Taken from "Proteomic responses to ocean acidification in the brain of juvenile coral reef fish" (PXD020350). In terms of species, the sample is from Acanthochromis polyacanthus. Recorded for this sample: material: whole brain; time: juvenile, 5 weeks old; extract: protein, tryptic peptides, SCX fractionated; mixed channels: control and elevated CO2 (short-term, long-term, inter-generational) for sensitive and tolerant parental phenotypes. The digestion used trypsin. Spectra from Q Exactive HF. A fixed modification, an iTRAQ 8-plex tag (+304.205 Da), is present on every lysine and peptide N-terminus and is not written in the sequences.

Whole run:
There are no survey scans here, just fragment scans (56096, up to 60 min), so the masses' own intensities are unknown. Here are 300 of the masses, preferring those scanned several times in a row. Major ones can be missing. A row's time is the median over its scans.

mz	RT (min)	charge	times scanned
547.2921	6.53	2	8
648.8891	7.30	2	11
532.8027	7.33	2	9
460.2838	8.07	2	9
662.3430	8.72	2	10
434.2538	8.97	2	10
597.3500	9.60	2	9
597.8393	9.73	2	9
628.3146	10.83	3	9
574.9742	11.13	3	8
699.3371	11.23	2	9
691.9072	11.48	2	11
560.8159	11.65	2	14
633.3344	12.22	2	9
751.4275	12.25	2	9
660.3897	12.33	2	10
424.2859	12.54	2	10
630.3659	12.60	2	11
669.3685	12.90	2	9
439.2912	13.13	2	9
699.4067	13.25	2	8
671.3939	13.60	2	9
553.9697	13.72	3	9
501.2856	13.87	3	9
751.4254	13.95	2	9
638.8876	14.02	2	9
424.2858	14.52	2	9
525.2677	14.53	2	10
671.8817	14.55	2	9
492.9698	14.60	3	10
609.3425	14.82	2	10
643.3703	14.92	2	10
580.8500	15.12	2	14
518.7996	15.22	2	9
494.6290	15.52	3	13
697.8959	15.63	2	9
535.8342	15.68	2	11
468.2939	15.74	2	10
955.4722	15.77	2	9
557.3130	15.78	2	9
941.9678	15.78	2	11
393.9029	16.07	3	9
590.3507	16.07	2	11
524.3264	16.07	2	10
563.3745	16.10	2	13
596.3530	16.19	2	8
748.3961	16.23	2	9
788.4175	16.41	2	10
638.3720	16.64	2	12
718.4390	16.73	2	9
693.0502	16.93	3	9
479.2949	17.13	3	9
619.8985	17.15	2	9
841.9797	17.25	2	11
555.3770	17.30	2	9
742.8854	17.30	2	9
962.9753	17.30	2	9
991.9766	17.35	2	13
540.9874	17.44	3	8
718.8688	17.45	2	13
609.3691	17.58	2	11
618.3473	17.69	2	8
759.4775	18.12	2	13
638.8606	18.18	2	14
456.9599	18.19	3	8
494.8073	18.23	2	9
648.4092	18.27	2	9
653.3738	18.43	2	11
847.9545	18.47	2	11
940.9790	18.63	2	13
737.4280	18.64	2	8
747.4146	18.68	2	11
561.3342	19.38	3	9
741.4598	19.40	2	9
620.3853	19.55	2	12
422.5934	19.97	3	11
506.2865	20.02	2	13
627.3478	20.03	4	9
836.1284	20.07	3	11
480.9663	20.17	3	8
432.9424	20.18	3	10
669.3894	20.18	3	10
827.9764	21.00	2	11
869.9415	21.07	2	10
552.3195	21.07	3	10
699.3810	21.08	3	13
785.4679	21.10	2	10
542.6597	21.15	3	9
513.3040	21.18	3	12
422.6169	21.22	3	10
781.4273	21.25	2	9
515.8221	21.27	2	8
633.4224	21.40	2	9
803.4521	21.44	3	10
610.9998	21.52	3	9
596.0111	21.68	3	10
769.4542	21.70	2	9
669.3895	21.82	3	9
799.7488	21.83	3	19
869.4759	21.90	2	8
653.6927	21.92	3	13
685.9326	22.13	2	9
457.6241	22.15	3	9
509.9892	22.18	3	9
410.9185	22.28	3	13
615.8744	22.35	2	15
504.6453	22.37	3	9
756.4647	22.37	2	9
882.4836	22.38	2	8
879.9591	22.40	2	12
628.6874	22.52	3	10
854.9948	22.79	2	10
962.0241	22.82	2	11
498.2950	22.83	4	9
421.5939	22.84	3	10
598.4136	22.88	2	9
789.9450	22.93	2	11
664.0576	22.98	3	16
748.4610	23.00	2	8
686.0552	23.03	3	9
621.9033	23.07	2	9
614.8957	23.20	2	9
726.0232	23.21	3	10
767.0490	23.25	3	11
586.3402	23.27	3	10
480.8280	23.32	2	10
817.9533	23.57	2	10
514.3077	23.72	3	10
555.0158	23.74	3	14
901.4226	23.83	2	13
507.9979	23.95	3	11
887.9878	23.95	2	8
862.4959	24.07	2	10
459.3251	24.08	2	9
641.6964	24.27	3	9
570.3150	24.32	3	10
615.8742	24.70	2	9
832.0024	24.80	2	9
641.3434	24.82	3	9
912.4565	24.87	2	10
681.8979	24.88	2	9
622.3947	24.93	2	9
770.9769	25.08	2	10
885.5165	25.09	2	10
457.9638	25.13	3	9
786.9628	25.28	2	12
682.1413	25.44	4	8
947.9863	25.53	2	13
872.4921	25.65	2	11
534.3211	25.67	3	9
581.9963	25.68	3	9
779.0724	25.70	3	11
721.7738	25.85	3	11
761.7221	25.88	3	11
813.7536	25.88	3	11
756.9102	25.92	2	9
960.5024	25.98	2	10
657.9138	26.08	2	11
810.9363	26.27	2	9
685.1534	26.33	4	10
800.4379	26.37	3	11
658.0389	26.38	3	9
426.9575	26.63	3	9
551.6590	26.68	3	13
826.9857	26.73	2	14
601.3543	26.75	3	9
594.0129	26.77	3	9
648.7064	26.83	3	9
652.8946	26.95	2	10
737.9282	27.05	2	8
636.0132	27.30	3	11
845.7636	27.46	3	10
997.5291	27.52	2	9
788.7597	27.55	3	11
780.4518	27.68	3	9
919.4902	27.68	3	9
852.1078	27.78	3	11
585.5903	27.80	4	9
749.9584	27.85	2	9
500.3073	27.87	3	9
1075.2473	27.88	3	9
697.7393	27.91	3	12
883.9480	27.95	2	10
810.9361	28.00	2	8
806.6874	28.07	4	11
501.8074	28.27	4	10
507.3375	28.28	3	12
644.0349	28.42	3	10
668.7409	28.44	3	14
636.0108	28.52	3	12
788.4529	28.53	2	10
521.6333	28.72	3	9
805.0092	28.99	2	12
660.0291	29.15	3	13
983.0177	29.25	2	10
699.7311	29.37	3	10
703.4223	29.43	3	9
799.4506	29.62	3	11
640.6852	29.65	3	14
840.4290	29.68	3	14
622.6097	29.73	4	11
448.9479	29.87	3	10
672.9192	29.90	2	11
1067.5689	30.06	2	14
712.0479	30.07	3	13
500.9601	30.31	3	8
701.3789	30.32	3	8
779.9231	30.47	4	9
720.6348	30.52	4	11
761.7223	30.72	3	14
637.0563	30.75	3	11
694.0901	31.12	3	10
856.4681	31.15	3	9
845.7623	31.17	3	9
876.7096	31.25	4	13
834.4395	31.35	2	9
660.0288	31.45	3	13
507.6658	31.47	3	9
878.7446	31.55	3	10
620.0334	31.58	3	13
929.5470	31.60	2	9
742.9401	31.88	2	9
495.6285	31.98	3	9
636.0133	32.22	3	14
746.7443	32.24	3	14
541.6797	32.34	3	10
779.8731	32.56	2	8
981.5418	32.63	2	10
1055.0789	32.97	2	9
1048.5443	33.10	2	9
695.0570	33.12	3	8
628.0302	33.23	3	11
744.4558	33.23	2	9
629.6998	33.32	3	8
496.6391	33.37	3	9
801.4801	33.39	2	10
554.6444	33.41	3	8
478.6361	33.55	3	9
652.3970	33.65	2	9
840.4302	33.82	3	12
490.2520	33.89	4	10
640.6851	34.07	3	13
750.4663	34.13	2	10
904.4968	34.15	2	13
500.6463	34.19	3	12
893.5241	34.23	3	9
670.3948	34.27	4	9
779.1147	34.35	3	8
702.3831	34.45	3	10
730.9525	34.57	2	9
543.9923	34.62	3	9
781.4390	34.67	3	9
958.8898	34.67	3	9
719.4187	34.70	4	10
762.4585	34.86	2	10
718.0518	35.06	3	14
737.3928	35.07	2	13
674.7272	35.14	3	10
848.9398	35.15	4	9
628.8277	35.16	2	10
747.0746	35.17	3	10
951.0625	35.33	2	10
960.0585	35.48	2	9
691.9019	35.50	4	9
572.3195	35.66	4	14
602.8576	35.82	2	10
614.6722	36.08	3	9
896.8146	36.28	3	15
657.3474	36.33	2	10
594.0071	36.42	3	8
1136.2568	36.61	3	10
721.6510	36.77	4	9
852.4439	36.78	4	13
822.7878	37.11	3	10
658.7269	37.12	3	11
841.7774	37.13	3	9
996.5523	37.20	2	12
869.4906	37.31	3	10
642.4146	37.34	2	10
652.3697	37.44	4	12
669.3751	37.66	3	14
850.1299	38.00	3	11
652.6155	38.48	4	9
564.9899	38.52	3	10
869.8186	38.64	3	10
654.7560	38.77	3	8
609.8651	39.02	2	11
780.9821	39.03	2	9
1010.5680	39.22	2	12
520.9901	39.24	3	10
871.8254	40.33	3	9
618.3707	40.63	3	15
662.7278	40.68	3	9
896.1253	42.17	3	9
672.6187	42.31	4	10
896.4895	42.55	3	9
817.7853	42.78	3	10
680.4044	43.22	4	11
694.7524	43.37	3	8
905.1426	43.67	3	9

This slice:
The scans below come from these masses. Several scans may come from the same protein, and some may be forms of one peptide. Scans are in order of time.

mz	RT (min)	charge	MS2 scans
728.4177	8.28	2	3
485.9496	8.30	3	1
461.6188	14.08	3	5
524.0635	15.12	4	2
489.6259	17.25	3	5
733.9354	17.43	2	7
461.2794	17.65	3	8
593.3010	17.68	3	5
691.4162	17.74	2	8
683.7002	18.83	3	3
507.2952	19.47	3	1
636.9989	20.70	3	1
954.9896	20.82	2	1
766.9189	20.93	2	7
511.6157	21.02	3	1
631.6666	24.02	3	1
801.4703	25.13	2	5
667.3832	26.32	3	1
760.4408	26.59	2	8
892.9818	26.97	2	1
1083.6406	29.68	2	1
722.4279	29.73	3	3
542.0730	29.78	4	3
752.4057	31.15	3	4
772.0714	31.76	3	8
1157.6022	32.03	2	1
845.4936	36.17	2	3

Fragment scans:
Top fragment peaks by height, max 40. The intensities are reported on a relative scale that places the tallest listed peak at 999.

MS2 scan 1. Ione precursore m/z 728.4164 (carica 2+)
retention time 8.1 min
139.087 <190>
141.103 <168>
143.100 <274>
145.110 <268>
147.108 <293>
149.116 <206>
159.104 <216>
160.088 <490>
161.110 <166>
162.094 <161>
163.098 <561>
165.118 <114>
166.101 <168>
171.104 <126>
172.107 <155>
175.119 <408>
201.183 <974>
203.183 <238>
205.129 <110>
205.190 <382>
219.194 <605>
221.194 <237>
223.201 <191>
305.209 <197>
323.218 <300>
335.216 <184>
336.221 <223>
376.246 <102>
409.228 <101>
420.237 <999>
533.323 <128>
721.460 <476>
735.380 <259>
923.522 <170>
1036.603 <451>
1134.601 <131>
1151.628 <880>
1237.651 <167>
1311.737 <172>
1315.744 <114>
Fragment assignments:
  175.119 y1
  420.237 b1
  533.323 b2
  721.460 y3
  735.380 b4
  923.522 y5
  1036.603 y6
Best match: DISDNKR (probable)

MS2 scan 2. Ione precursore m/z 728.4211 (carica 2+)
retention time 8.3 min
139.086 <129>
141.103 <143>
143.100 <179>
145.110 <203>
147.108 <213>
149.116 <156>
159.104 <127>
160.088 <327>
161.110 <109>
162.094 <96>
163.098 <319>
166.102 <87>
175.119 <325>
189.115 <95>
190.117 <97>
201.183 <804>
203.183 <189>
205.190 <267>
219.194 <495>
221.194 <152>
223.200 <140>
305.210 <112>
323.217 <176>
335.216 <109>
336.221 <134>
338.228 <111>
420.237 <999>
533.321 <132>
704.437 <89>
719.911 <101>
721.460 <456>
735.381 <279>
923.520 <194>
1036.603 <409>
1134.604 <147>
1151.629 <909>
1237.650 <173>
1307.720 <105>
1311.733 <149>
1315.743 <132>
Same precursor as scan 1 and at about the same time. The peaks in common include scan 1's b1, b2, b4, y1, y3, y5 and y6.
Fragment assignments:
  175.119 y1
  305.210 tag ion
  420.237 b1
  533.321 b2
  704.437 y3-NH3
  719.911 p-NH3²⁺
  721.460 y3
  735.381 b4
  923.520 y5
  1036.603 y6
Best match: DISDNKR (confident)

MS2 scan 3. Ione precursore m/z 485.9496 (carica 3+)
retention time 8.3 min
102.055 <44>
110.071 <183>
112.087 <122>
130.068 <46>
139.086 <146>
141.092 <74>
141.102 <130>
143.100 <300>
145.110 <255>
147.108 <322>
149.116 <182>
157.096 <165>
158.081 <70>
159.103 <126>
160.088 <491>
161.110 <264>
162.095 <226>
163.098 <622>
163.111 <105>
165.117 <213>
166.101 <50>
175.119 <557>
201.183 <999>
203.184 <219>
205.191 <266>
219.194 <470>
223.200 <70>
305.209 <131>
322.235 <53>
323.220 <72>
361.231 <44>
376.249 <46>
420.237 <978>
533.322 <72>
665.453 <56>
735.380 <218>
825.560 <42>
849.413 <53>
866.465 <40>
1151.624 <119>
Same neutral mass as scan 2, in a different charge state and at about the same time. Recurring here: that scan's b1, b2, b4 and y1.
Fragment assignments:
  112.087 imm(R-NH3)
  175.119 y1
  305.209 tag ion
  361.231 y3²⁺
  420.237 b1
  533.322 b2
  735.380 b4
  849.413 b5
Best match: DISDNKR (confident)

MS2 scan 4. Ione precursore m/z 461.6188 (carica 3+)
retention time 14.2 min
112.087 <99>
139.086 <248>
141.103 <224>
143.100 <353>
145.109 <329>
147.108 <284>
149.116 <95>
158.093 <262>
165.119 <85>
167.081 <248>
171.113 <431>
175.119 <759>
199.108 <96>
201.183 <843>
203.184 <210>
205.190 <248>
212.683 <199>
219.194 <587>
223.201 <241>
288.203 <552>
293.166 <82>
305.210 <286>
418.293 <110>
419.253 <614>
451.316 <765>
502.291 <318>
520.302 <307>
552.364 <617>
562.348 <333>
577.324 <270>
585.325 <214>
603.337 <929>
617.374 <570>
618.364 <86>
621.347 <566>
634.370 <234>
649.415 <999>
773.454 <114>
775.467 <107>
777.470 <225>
Fragment assignments:
  305.210 tag ion
  419.253 b1
  451.316 y1
  502.291 b2-H2O
  520.302 b2
  552.364 y2
  603.337 b3-H2O
  621.347 b3
  649.415 y3
Best match: NTTIPTK (confident)

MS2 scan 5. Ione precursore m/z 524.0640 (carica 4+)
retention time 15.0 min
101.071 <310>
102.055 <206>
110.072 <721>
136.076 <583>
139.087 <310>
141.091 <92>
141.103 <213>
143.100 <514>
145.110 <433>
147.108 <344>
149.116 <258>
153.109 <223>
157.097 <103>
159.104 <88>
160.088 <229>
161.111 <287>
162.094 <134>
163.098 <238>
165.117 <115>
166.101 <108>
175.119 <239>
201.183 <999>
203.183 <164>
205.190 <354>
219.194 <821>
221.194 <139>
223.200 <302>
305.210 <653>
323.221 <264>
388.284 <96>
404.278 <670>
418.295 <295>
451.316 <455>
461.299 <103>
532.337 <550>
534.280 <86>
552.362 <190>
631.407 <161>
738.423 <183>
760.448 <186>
Fragment assignments:
  101.071 imm(Q)
  102.055 imm(E)
  136.076 imm(Y)
  305.210 tag ion
  404.278 b1
  451.316 y1
  532.337 b2
  552.362 y2
  631.407 b3
  738.423 y4
  760.448 b4
Best match: VQVEYKGETK (confident)

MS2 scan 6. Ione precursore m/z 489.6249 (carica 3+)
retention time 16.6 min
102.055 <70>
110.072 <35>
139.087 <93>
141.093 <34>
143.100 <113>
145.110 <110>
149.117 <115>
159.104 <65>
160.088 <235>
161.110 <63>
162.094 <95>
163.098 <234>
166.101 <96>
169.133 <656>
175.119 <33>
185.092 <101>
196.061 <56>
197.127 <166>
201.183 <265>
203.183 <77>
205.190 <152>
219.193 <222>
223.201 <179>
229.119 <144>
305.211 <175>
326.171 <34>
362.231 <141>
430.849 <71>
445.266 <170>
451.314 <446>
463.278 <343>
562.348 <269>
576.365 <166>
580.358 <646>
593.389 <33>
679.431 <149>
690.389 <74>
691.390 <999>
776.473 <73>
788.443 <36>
Fragment assignments:
  102.055 imm(E)
  169.133 internal PV-CO
  197.127 internal PV
  229.119 internal LD
  305.211 tag ion
  326.171 internal LDP
  362.231 b1
  445.266 b2-H2O
  451.314 y1
  463.278 b2
  562.348 y2-H2O
  576.365 b3
  580.358 y2
  679.431 y3
  691.390 b4
  776.473 y4
  788.443 b5
Best match: GTLDPVEK (confident)

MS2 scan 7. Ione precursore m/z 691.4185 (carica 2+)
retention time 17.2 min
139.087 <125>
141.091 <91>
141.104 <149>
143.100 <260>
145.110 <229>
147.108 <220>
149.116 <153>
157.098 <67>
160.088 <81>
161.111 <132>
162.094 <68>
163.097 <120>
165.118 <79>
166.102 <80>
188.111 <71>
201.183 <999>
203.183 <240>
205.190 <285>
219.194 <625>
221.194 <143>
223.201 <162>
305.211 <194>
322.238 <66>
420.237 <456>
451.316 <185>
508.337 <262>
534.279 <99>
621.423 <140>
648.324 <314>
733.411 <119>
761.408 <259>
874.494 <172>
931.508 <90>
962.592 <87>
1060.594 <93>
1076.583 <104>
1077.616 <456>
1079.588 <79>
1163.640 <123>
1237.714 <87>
Fragment assignments:
  305.211 tag ion
  420.237 b1
  451.316 y1
  508.337 y2
  534.279 b2
  621.423 y3
  648.324 b3
  733.411 a4
  761.408 b4
  874.494 b5
  931.508 b6
  962.592 y6
Best match: DNNILGK (possible); or DNNLLGK (possible)
Mass alone cannot separate the I and L versions.

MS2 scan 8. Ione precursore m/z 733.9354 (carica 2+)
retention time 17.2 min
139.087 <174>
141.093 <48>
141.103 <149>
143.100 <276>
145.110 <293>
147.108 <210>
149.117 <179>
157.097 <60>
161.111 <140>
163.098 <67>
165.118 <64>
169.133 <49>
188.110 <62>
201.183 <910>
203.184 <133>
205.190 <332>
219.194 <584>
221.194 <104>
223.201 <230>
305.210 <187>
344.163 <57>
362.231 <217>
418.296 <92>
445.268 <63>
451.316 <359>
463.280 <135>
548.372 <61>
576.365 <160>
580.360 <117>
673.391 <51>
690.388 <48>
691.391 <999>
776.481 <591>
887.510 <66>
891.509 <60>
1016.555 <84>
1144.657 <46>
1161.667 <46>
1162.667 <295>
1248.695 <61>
The same neutral mass as scan 6, at another charge. The peaks in common include that scan's b1, b2, b3, b4, y1, y2 and y4.
Fragment assignments:
  305.210 tag ion
  362.231 b1
  445.268 b2-H2O
  451.316 y1
  463.280 b2
  548.372 a3
  576.365 b3
  580.360 y2
  691.391 b4
  776.481 y4
  887.510 b6
  891.509 y5
  1016.555 b7
Best match: GTLDPVEK (confident)

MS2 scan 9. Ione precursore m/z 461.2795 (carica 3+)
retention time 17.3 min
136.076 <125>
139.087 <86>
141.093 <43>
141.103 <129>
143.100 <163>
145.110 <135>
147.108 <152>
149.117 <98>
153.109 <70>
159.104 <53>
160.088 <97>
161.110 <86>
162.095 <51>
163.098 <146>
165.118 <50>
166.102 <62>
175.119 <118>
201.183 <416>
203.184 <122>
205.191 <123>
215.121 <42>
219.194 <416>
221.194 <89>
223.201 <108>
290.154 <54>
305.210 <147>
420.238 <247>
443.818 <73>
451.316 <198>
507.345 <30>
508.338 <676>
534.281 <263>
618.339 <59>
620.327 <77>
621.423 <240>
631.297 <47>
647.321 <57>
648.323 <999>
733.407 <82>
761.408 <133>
Fragment assignments:
  305.210 tag ion
  420.238 b1
  451.316 y1
  508.338 y2
  534.281 b2
  620.327 a3
  621.423 y3
  631.297 b3-NH3
  648.323 b3
  733.407 a4
  761.408 b4
Best match: DNNILGK (possible); or DNNLLGK (possible)
Mass alone cannot separate the I and L versions.

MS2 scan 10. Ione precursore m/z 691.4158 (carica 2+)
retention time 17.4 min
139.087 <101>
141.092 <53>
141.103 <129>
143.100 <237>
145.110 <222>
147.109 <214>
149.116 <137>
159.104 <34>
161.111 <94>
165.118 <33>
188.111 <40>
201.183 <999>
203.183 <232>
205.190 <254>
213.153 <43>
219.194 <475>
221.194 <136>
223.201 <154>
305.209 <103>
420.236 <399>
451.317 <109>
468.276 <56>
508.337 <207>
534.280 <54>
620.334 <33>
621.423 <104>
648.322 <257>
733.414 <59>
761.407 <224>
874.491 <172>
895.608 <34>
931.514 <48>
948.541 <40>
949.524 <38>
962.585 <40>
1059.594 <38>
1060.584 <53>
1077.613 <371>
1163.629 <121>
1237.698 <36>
Fragment assignments:
  305.209 tag ion
  420.236 b1
  451.317 y1
  508.337 y2
  534.280 b2
  620.334 a3
  621.423 y3
  648.322 b3
  733.414 a4
  761.407 b4
  874.491 b5
  931.514 b6
  962.585 y6
Best match: DNNILGK (possible); or DNNLLGK (possible)
Mass alone cannot separate the I and L versions.

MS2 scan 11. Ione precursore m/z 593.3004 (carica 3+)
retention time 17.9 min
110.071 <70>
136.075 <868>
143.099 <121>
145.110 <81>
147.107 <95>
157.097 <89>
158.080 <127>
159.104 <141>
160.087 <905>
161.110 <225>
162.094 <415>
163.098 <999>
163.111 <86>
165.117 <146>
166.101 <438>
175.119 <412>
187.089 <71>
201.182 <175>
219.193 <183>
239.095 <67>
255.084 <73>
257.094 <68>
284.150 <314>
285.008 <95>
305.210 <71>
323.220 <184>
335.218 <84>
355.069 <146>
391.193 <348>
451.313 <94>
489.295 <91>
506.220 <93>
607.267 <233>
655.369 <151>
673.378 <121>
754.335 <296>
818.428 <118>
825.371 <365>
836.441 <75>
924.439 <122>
Fragment assignments:
  136.075 imm(Y)
  175.119 y1
  305.210 tag ion
  391.193 y3
  489.295 b2-H2O
  506.220 y4
  607.267 y5
  673.378 b4-H2O
  754.335 y6
  825.371 y7
  836.441 b5-H2O
  924.439 y8
Best match: TTPSYVAFTDSER (confident)

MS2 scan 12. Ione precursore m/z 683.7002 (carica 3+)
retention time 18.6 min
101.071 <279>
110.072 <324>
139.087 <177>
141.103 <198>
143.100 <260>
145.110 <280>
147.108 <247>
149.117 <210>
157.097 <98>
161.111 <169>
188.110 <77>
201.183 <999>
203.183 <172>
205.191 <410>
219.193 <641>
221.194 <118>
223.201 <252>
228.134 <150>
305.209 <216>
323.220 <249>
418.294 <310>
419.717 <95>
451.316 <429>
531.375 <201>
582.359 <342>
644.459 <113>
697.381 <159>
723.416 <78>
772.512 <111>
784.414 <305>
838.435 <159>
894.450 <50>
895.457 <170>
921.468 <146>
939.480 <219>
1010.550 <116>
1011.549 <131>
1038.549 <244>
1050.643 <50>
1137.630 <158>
Fragment assignments:
  101.071 imm(Q)
  419.717 b4²⁺
  451.316 y1
  582.359 y2
  697.381 y3
  723.416 b3
  784.414 y4
  838.435 b4
  894.450 y5-H2O
  895.457 y5-NH3
  921.468 b5-H2O
  939.480 b5
  1010.550 a6
  1011.549 y6
  1038.549 b6
  1137.630 b7
Best match: RFDDTVVQSDMK (confident)

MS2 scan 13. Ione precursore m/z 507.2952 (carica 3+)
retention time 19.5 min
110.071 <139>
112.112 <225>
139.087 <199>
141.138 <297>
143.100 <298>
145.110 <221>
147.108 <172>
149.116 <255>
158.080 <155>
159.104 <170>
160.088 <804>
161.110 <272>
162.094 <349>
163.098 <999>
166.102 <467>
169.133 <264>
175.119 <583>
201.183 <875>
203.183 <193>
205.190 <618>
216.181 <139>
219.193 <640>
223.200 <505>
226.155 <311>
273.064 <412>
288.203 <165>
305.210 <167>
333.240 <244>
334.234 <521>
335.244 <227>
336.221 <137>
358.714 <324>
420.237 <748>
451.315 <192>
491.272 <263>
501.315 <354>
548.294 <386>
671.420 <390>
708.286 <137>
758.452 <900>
Fragment assignments:
  175.119 y1
  288.203 y2
  305.210 tag ion
  420.237 b1
  491.272 b2
  501.315 y4
  548.294 b3
  671.420 y6
  758.452 y7
Best match: DAGTISGLNVLR (confident)

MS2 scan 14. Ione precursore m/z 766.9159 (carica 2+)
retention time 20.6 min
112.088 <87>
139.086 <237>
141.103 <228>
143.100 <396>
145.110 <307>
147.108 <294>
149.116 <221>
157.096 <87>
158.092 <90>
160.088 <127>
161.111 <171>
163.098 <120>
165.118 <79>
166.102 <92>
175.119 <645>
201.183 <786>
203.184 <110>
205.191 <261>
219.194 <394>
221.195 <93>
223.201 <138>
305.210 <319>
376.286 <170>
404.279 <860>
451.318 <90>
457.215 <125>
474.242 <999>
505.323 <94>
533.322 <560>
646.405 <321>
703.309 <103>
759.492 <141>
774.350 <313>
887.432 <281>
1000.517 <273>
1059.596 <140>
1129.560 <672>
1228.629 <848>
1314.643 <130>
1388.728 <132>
Fragment assignments:
  112.088 imm(R-NH3)
  158.092 y1-NH3
  175.119 y1
  305.210 tag ion
  376.286 a1
  404.279 b1
  457.215 y4-NH3
  474.242 y4
  505.323 a2
  533.322 b2
  646.405 b3
  703.309 y6
  759.492 b4
  774.350 y7
  887.432 y8
  1000.517 y9
  1059.596 b7
  1129.560 y10
Best match: VEIIANDQGNR (confident)

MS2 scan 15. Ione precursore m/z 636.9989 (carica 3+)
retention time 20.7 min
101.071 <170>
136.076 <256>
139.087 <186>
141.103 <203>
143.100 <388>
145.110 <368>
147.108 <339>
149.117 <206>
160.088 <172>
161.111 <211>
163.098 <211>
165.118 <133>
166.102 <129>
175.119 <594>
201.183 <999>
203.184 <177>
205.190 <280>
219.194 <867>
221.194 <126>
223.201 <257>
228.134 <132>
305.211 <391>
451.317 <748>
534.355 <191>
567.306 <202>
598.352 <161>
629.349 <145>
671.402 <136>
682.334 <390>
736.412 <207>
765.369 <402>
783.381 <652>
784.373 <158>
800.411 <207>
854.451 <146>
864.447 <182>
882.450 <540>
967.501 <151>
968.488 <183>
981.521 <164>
Fragment assignments:
  101.071 imm(Q)
  305.211 tag ion
  451.317 y1
  534.355 y2-CH4SO
  567.306 b2
  598.352 y2
  682.334 b3
  736.412 y4-CH4SO
  765.369 b4-H2O
  783.381 b4
  800.411 y4
  854.451 a5
  864.447 b5-H2O
  882.450 b5
  981.521 b6
Best match: FDDTVVQSDM(ox)K (confident)

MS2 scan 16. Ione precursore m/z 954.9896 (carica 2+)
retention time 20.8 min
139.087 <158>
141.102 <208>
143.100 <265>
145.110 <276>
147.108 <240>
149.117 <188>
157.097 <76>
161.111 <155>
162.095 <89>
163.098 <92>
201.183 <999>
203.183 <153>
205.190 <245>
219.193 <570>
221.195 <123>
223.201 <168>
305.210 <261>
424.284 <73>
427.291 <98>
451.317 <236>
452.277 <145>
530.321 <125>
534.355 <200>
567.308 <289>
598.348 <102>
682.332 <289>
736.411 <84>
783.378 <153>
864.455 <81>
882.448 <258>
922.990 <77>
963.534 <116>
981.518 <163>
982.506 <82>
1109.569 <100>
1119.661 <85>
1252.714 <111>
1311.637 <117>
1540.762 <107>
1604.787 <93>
Same neutral mass as scan 15, in a different charge state and at about the same time. Shared peaks include scan 15's b2, b3, b4, b5, b6, y1 and y2.
Fragment assignments:
  305.210 tag ion
  424.284 a1
  451.317 y1
  452.277 b1
  534.355 y2-CH4SO
  567.308 b2
  598.348 y2
  682.332 b3
  736.411 y4-CH4SO
  783.378 b4
  864.455 b5-H2O
  882.448 b5
  922.990 p-CH4SO²⁺
  963.534 y6-CH4SO
  981.518 b6
  1109.569 b7
  1311.637 b9
Best match: FDDTVVQSDM(ox)K (confident)

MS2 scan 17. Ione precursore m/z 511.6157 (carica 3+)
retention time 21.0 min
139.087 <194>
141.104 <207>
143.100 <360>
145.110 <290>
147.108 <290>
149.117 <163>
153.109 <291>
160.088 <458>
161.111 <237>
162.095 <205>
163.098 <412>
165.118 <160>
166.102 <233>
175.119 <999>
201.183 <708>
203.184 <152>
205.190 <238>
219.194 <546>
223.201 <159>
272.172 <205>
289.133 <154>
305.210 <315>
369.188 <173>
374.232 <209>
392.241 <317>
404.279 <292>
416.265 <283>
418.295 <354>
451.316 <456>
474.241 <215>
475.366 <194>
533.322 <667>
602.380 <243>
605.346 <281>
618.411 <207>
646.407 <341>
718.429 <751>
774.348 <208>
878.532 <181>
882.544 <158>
Same neutral mass as scan 14, in a different charge state and at about the same time. The peaks in common include that scan's b1, b2, b3, y1, y4 and y7.
Fragment assignments:
  175.119 y1
  305.210 tag ion
  404.279 b1
  474.241 y4
  533.322 b2
  618.411 a3
  646.407 b3
  774.348 y7
Best match: VEIIANDQGNR (confident)

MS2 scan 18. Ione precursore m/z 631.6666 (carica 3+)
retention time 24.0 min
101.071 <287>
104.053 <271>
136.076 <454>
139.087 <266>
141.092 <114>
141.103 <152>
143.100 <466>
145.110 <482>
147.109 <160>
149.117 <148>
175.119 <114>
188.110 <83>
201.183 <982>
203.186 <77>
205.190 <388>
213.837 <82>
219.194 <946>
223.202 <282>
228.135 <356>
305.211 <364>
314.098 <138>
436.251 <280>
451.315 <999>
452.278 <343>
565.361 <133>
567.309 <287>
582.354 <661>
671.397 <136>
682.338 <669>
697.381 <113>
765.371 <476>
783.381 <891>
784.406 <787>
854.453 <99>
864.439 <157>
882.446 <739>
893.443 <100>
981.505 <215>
Against scan 16, this peptide measures about 15.99 Da lighter. Shared peaks include that scan's b1, b2, b3, b4, b5, b6 and y1. Shifted by that mass: that scan's y2 to 582.354.
Fragment assignments:
  101.071 imm(Q)
  104.053 imm(M)
  228.135 internal VQ
  305.211 tag ion
  451.315 y1
  452.278 b1
  567.309 b2
  582.354 y2
  682.338 b3
  697.381 y3
  765.371 b4-H2O
  783.381 b4
  784.406 y4
  854.453 a5
  864.439 b5-H2O
  882.446 b5
  981.505 b6
Best match: FDDTVVQSDMK (confident)

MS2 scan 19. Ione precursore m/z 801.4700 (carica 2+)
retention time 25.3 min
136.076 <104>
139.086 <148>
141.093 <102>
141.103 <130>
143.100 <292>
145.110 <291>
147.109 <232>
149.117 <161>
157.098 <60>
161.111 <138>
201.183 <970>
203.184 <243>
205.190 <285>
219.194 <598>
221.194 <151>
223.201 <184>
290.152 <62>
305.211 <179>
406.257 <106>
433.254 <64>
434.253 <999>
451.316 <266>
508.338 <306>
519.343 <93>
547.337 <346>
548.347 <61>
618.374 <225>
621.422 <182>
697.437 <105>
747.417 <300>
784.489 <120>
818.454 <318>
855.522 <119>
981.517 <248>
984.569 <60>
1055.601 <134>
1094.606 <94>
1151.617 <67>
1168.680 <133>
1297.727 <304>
Fragment assignments:
  136.076 imm(Y)
  305.211 tag ion
  406.257 a1
  434.253 b1
  451.316 y1
  508.338 y2
  519.343 a2
  547.337 b2
  618.374 b3
  621.422 y3
  747.417 b4
  784.489 y4
  818.454 b5
  855.522 y5
  981.517 b6
  984.569 y6
  1055.601 y7
  1094.606 b7
  1151.617 b8
  1168.680 y8
Best match: EIAEAYLGK (confident)

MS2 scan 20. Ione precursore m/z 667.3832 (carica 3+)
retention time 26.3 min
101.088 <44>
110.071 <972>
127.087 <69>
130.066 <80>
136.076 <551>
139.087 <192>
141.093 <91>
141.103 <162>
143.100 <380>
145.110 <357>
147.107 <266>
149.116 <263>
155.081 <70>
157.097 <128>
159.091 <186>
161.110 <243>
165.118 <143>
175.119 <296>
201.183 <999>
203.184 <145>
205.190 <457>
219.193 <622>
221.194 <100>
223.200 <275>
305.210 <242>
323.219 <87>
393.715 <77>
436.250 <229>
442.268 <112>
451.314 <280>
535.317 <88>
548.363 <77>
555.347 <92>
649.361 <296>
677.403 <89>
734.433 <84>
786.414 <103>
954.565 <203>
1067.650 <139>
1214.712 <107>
Fragment assignments:
  110.071 imm(H)
  175.119 y1
  305.210 tag ion
  393.715 b4²⁺
  436.250 b1
  442.268 y4²⁺
  535.317 b2
  649.361 b3
  786.414 b4
  954.565 y5
  1067.650 y6
  1214.712 y7
Best match: MVNHFIAEFKR (confident)

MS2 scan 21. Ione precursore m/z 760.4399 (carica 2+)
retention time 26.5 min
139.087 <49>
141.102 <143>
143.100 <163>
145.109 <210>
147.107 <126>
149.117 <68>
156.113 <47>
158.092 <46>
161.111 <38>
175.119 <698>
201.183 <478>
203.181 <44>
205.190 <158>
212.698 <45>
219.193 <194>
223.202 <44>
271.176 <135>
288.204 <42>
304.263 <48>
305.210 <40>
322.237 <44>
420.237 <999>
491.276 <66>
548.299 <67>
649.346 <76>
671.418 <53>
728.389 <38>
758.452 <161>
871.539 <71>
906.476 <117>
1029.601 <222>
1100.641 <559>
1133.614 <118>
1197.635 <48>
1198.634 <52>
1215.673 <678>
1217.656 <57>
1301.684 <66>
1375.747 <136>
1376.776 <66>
Same neutral mass as scan 13, at another charge, but 7 min later. The peaks in common include that scan's b1, b2, b3, y1, y2, y6 and y7.
Fragment assignments:
  158.092 y1-NH3
  175.119 y1
  271.176 y2-NH3
  288.204 y2
  305.210 tag ion
  420.237 b1
  491.276 b2
  548.299 b3
  649.346 b4
  671.418 y6
  758.452 y7
  871.539 y8
  906.476 b7
  1029.601 y10
  1100.641 y11
  1133.614 b9
Best match: DAGTISGLNVLR (confident)

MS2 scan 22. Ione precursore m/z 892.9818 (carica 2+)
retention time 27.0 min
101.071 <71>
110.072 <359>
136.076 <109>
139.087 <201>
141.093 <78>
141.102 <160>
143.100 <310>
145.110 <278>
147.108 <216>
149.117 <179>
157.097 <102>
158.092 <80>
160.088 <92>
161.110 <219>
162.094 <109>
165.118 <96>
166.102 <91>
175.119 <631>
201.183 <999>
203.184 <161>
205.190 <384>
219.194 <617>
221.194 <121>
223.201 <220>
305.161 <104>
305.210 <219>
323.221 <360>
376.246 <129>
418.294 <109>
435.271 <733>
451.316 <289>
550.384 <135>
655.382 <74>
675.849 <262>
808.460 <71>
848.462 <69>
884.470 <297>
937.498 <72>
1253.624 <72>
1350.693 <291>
Fragment assignments:
  158.092 y1-NH3
  175.119 y1
  305.161 y2-NH3
  305.210 tag ion
  376.246 b1
  435.271 y3
  675.849 b9²⁺
  808.460 b4
  848.462 y7
  884.470 p-NH3²⁺
  937.498 b5
  1253.624 y10
  1350.693 b9
Best match: ARFEELNADLFR (confident)

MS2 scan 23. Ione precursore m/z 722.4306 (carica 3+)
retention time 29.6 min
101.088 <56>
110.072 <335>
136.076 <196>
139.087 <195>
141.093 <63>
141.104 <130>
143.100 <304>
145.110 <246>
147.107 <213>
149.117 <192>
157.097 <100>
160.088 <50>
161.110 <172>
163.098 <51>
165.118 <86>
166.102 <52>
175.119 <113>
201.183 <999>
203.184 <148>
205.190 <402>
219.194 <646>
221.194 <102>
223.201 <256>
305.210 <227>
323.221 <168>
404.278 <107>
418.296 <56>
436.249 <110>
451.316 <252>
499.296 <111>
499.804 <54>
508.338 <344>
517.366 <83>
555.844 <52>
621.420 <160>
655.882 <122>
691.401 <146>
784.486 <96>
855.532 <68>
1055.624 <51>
Against scan 19, this peptide measures about 563.34 Da heavier. Shared peaks include that scan's y1, y2, y3, y4 and y5.
Fragment assignments:
  136.076 imm(Y)
  305.210 tag ion
  436.249 b1
  451.316 y1
  499.296 b3²⁺
  508.338 y2
  555.844 b4²⁺
  621.420 y3
  655.882 b6²⁺
  691.401 b7²⁺
  784.486 y4
  855.532 y5
Best match: MKEIAEAYLGK (confident)

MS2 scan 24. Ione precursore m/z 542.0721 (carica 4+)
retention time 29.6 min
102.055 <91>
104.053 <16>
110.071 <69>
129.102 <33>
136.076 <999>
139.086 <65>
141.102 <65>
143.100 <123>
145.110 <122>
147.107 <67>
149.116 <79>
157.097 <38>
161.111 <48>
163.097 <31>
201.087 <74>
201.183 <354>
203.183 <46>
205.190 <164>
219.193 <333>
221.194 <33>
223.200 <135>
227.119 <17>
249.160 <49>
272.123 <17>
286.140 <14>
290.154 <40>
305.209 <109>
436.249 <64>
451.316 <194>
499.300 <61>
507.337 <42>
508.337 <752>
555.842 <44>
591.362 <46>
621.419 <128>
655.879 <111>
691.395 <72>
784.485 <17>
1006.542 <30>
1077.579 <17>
Same neutral mass as scan 23, in a different charge state and at about the same time. Shared peaks include that scan's b3²⁺, b4²⁺, b6²⁺, b7²⁺, y1, y2, y3 and y4.
Fragment assignments:
  102.055 imm(E)
  104.053 imm(M)
  136.076 imm(Y)
  201.087 internal AE
  272.123 internal AEA
  305.209 tag ion
  436.249 b1
  451.316 y1
  499.300 b3²⁺
  508.337 y2
  555.842 b4²⁺
  591.362 b5²⁺
  621.419 y3
  655.879 b6²⁺
  691.395 b7²⁺
  784.485 y4
Best match: MKEIAEAYLGK (confident)

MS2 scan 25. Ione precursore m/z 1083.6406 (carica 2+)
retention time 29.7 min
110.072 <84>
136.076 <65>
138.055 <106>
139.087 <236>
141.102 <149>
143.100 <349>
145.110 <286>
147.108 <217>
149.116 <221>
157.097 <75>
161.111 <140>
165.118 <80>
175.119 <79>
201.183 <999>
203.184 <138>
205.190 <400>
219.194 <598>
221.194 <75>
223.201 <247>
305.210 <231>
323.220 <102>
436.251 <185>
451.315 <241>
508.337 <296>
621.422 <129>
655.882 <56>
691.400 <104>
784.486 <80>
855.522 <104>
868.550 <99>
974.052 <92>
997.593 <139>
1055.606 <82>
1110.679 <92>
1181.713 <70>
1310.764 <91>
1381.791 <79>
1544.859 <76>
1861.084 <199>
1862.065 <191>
Fragment assignments:
  136.076 imm(Y)
  305.210 tag ion
  436.251 b1
  451.315 y1
  508.337 y2
  621.422 y3
  655.882 b6²⁺
  691.400 b7²⁺
  784.486 y4
  855.522 y5
  868.550 b2
  997.593 b3
  1055.606 y7
  1110.679 b4
  1181.713 b5
  1310.764 b6
  1381.791 b7
  1544.859 b8
Best match: MKEIAEAYLGK with an M+1 precursor (confident)

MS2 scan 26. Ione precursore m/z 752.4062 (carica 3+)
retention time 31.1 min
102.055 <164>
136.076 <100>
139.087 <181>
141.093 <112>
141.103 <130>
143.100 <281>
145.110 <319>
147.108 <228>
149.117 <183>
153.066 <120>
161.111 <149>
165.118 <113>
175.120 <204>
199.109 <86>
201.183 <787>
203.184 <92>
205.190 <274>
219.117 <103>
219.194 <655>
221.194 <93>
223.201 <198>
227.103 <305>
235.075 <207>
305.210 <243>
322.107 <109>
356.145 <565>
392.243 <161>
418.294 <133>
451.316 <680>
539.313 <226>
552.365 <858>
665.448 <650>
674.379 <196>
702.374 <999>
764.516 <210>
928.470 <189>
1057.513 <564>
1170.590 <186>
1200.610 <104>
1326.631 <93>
Fragment assignments:
  102.055 imm(E)
  136.076 imm(Y)
  199.109 internal PE-CO
  227.103 internal PE
  235.075 internal SM(ox)
  305.210 tag ion
  322.107 internal SSM(ox)
  356.145 internal PEE
  392.243 b1
  451.316 y1
  539.313 b2
  552.365 y2
  665.448 y3
  674.379 a3
  702.374 b3
  764.516 y4
  928.470 b5
  1057.513 b6
  1170.590 b7
Best match: SFYPEEISSM(ox)VLTK (confident)

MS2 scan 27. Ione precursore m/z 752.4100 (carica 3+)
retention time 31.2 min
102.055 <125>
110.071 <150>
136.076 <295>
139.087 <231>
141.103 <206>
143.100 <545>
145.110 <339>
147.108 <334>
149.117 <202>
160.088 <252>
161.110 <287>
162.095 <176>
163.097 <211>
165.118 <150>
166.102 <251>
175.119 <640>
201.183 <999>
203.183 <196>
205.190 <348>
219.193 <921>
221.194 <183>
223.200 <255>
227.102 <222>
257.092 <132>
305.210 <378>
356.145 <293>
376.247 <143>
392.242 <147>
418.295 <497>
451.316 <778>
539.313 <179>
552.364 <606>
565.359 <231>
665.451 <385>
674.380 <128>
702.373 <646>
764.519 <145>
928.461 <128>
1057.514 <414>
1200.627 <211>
Same precursor as scan 26 and at about the same time. The peaks in common include that scan's b2, b3, b5, b6, y1, y2, y3 and y4.
Fragment assignments:
  102.055 imm(E)
  136.076 imm(Y)
  305.210 tag ion
  356.145 internal PEE
  392.242 b1
  451.316 y1
  539.313 b2
  552.364 y2
  665.451 y3
  674.380 a3
  702.373 b3
  764.519 y4
  928.461 b5
  1057.514 b6
Best match: SFYPEEISSM(ox)VLTK (confident)

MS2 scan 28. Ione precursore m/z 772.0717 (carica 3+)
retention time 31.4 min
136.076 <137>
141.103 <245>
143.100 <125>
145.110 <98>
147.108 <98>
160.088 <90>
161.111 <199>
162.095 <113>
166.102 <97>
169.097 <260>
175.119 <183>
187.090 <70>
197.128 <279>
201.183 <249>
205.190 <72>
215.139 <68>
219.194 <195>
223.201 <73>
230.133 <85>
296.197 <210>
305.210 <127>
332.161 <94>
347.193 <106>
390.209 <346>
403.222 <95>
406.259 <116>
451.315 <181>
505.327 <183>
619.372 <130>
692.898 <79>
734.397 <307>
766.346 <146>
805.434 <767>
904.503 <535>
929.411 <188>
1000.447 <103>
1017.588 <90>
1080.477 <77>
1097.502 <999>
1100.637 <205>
Fragment assignments:
  136.076 imm(Y)
  141.103 internal PA-CO
  169.097 internal PA
  175.119 y1
  197.128 internal VP
  215.139 internal IT
  305.210 tag ion
  332.161 internal PAY
  390.209 y3
  406.259 b1
  505.327 b2
  619.372 b3
  734.397 b4
  766.346 y6
  805.434 b5
  904.503 b6
  929.411 y7
  1000.447 y8
  1017.588 b7
  1080.477 y9-NH3
  1097.502 y9
Best match: TVNN(deam)AVITVPAYFNDSQR (probable)

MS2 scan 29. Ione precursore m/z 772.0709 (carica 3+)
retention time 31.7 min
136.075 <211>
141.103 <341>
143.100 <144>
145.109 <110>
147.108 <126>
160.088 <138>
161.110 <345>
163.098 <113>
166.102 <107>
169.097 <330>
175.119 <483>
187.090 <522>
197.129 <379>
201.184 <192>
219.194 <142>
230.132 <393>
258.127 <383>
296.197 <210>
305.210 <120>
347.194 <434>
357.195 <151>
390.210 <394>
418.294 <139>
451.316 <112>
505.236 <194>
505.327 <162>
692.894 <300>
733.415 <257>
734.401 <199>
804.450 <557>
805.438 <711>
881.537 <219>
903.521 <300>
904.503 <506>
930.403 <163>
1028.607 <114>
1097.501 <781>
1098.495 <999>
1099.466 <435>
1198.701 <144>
Same precursor as scan 28 and at about the same time. A modification may sit on another residue here, which would move the fragments between the two sites. Recurring here: that scan's b2, y1 and y3.
Fragment assignments:
  136.075 imm(Y)
  175.119 y1
  390.210 y3
  505.236 y4
  505.327 b2
  733.415 b4
  804.450 b5
  903.521 b6
  930.403 y7
  1098.495 y9
  1198.701 b9-H2O
Best match: TVNNAVITVPAYFN(deam)DSQR (possible); or TVNN(deam)AVITVPAYFNDSQR (unlikely); or TVN(deam)NAVITVPAYFNDSQR (unlikely)
Same sequence; the site is what is uncertain.

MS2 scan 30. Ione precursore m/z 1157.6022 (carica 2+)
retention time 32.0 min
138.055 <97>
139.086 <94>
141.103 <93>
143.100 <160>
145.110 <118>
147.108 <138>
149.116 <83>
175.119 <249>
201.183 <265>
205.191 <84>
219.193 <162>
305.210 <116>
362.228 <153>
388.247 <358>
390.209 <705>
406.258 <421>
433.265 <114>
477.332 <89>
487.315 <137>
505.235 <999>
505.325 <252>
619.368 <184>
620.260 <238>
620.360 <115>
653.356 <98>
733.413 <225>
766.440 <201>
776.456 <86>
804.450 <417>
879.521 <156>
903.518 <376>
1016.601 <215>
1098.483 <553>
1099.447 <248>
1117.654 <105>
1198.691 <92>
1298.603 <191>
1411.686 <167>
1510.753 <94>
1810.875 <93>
Same neutral mass as scan 28, in a different charge state. A modification may sit on another residue here, which would move the fragments between the two sites. The peaks in common include that scan's b1, b2, b3, y1 and y3.
Fragment assignments:
  175.119 y1
  305.210 tag ion
  390.209 y3
  406.258 b1
  477.332 a2
  487.315 b2-H2O
  505.235 y4
  505.325 b2
  619.368 b3
  620.260 y5
  733.413 b4
  776.456 a5
  804.450 b5
  903.518 b6
  1016.601 b7
  1098.483 y9
  1117.654 b8
  1298.603 y11
  1411.686 y12
  1510.753 y13
Best match: TVNNAVITVPAYFN(deam)DSQR (confident)

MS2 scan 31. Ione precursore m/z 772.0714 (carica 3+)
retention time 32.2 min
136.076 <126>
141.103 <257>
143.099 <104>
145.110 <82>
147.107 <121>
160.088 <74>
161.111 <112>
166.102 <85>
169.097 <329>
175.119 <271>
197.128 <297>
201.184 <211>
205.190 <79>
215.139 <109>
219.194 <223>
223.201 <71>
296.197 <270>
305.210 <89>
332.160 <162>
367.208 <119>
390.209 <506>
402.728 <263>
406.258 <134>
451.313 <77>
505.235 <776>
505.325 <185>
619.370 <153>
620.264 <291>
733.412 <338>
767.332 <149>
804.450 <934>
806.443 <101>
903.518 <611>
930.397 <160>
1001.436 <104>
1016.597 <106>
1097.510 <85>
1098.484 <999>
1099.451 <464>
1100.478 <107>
Same precursor as scan 28. A modification may sit on another residue here, which would move the fragments between the two sites. The peaks in common include scan 28's b1, b2, b3, y1 and y3.
Fragment assignments:
  136.076 imm(Y)
  141.103 internal PA-CO
  169.097 internal PA
  175.119 y1
  197.128 internal VP
  215.139 internal IT
  305.210 tag ion
  332.160 internal PAY
  390.209 y3
  406.258 b1
  505.235 y4
  505.325 b2
  619.370 b3
  620.264 y5
  733.412 b4
  767.332 y6
  804.450 b5
  903.518 b6
  930.397 y7
  1001.436 y8
  1016.597 b7
  1098.484 y9
Best match: TVNNAVITVPAYFN(deam)DSQR (confident)

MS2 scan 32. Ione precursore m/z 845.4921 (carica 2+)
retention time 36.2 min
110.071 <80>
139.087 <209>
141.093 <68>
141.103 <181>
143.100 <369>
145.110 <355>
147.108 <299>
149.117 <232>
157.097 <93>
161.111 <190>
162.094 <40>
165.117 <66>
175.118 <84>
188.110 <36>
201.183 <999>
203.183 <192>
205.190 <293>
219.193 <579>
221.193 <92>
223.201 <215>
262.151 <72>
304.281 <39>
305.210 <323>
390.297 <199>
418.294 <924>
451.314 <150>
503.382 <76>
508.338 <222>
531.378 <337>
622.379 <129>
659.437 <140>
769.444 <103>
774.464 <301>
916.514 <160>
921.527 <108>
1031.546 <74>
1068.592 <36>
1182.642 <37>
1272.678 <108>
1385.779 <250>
Fragment assignments:
  305.210 tag ion
  390.297 a1
  418.294 b1
  451.314 y1
  503.382 a2
  508.338 y2
  531.378 b2
  622.379 y3
  659.437 b3
  769.444 y4
  774.464 b4
  916.514 y5
  921.527 b5
  1031.546 y6
  1068.592 b6
  1182.642 b7
  1272.678 y8
Best match: LLQDFFNGK (confident)

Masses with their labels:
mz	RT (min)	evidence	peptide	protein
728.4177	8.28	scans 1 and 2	DISDNKR	Heat shock protein family A (Hsp70) member 8b (A0A3Q1EEF6)
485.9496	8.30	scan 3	DISDNKR	Heat shock protein family A (Hsp70) member 8b (A0A3Q1EEF6)
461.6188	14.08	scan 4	NTTIPTK	Heat shock protein family A (Hsp70) member 8b (A0A3Q1EEF6)
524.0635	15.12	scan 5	VQVEYKGETK	a variant or close relative of Heat shock protein family A (Hsp70) member 8b (A0A3Q1EEF6)
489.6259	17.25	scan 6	GTLDPVEK	Heat shock protein family A (Hsp70) member 8b (A0A3Q1EEF6)
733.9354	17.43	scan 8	GTLDPVEK	Heat shock protein family A (Hsp70) member 8b (A0A3Q1EEF6)
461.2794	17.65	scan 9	DNNILGK (I or L uncertain)	Heat shock protein family A (Hsp70) member 8b (A0A3Q1EEF6)
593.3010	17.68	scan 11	TTPSYVAFTDSER	a variant or close relative of Heat shock protein family A (Hsp70) member 8b (A0A3Q1EEF6)
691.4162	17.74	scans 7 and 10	DNNILGK (I or L uncertain)	Heat shock protein family A (Hsp70) member 8b (A0A3Q1EEF6)
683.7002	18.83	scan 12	RFDDTVVQSDMK	a variant or close relative of Heat shock protein family A (Hsp70) member 8b (A0A3Q1EEF6)
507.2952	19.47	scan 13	DAGTISGLNVLR	Heat shock protein family A (Hsp70) member 8b (A0A3Q1EEF6)
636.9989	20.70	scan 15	FDDTVVQSDM(ox)K	a variant or close relative of Heat shock protein family A (Hsp70) member 8b (A0A3Q1EEF6)
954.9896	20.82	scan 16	FDDTVVQSDM(ox)K	a variant or close relative of Heat shock protein family A (Hsp70) member 8b (A0A3Q1EEF6)
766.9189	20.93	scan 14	VEIIANDQGNR	Heat shock protein family A (Hsp70) member 8b (A0A3Q1EEF6)
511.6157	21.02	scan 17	VEIIANDQGNR	Heat shock protein family A (Hsp70) member 8b (A0A3Q1EEF6)
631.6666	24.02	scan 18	FDDTVVQSDMK	a variant or close relative of Heat shock protein family A (Hsp70) member 8b (A0A3Q1EEF6)
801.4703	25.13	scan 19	EIAEAYLGK	Heat shock protein family A (Hsp70) member 8b (A0A3Q1EEF6)
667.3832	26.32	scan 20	MVNHFIAEFKR	a variant or close relative of Heat shock protein family A (Hsp70) member 8b (A0A3Q1EEF6)
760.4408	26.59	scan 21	DAGTISGLNVLR	Heat shock protein family A (Hsp70) member 8b (A0A3Q1EEF6)
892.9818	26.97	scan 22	ARFEELNADLFR	Heat shock protein family A (Hsp70) member 8b (A0A3Q1EEF6)
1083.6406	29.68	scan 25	MKEIAEAYLGK with an M+1 precursor	Heat shock protein family A (Hsp70) member 8b (A0A3Q1EEF6)
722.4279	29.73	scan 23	MKEIAEAYLGK	Heat shock protein family A (Hsp70) member 8b (A0A3Q1EEF6)
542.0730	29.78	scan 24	MKEIAEAYLGK	Heat shock protein family A (Hsp70) member 8b (A0A3Q1EEF6)
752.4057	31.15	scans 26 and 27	SFYPEEISSM(ox)VLTK	a variant or close relative of Heat shock protein family A (Hsp70) member 8b (A0A3Q1EEF6)
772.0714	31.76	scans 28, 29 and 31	TVNNAVITVPAYFN(deam)DSQR	a variant or close relative of Heat shock protein family A (Hsp70) member 8b (A0A3Q1EEF6)
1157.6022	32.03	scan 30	TVNNAVITVPAYFN(deam)DSQR	a variant or close relative of Heat shock protein family A (Hsp70) member 8b (A0A3Q1EEF6)
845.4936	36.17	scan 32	LLQDFFNGK	Heat shock protein family A (Hsp70) member 8b (A0A3Q1EEF6)

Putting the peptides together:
- Scans 1, 2, 3, 4, 5, 6, 7, 8, 9, 10, 11, 12, 13, 14, 15, 16, 17, 18, 19, 20, 21, 22, 23, 24, 25, 26, 27, 28, 29, 30, 31 and 32: 17 peptides of Heat shock protein family A (Hsp70) member 8b (A0A3Q1EEF6) or of its close relatives.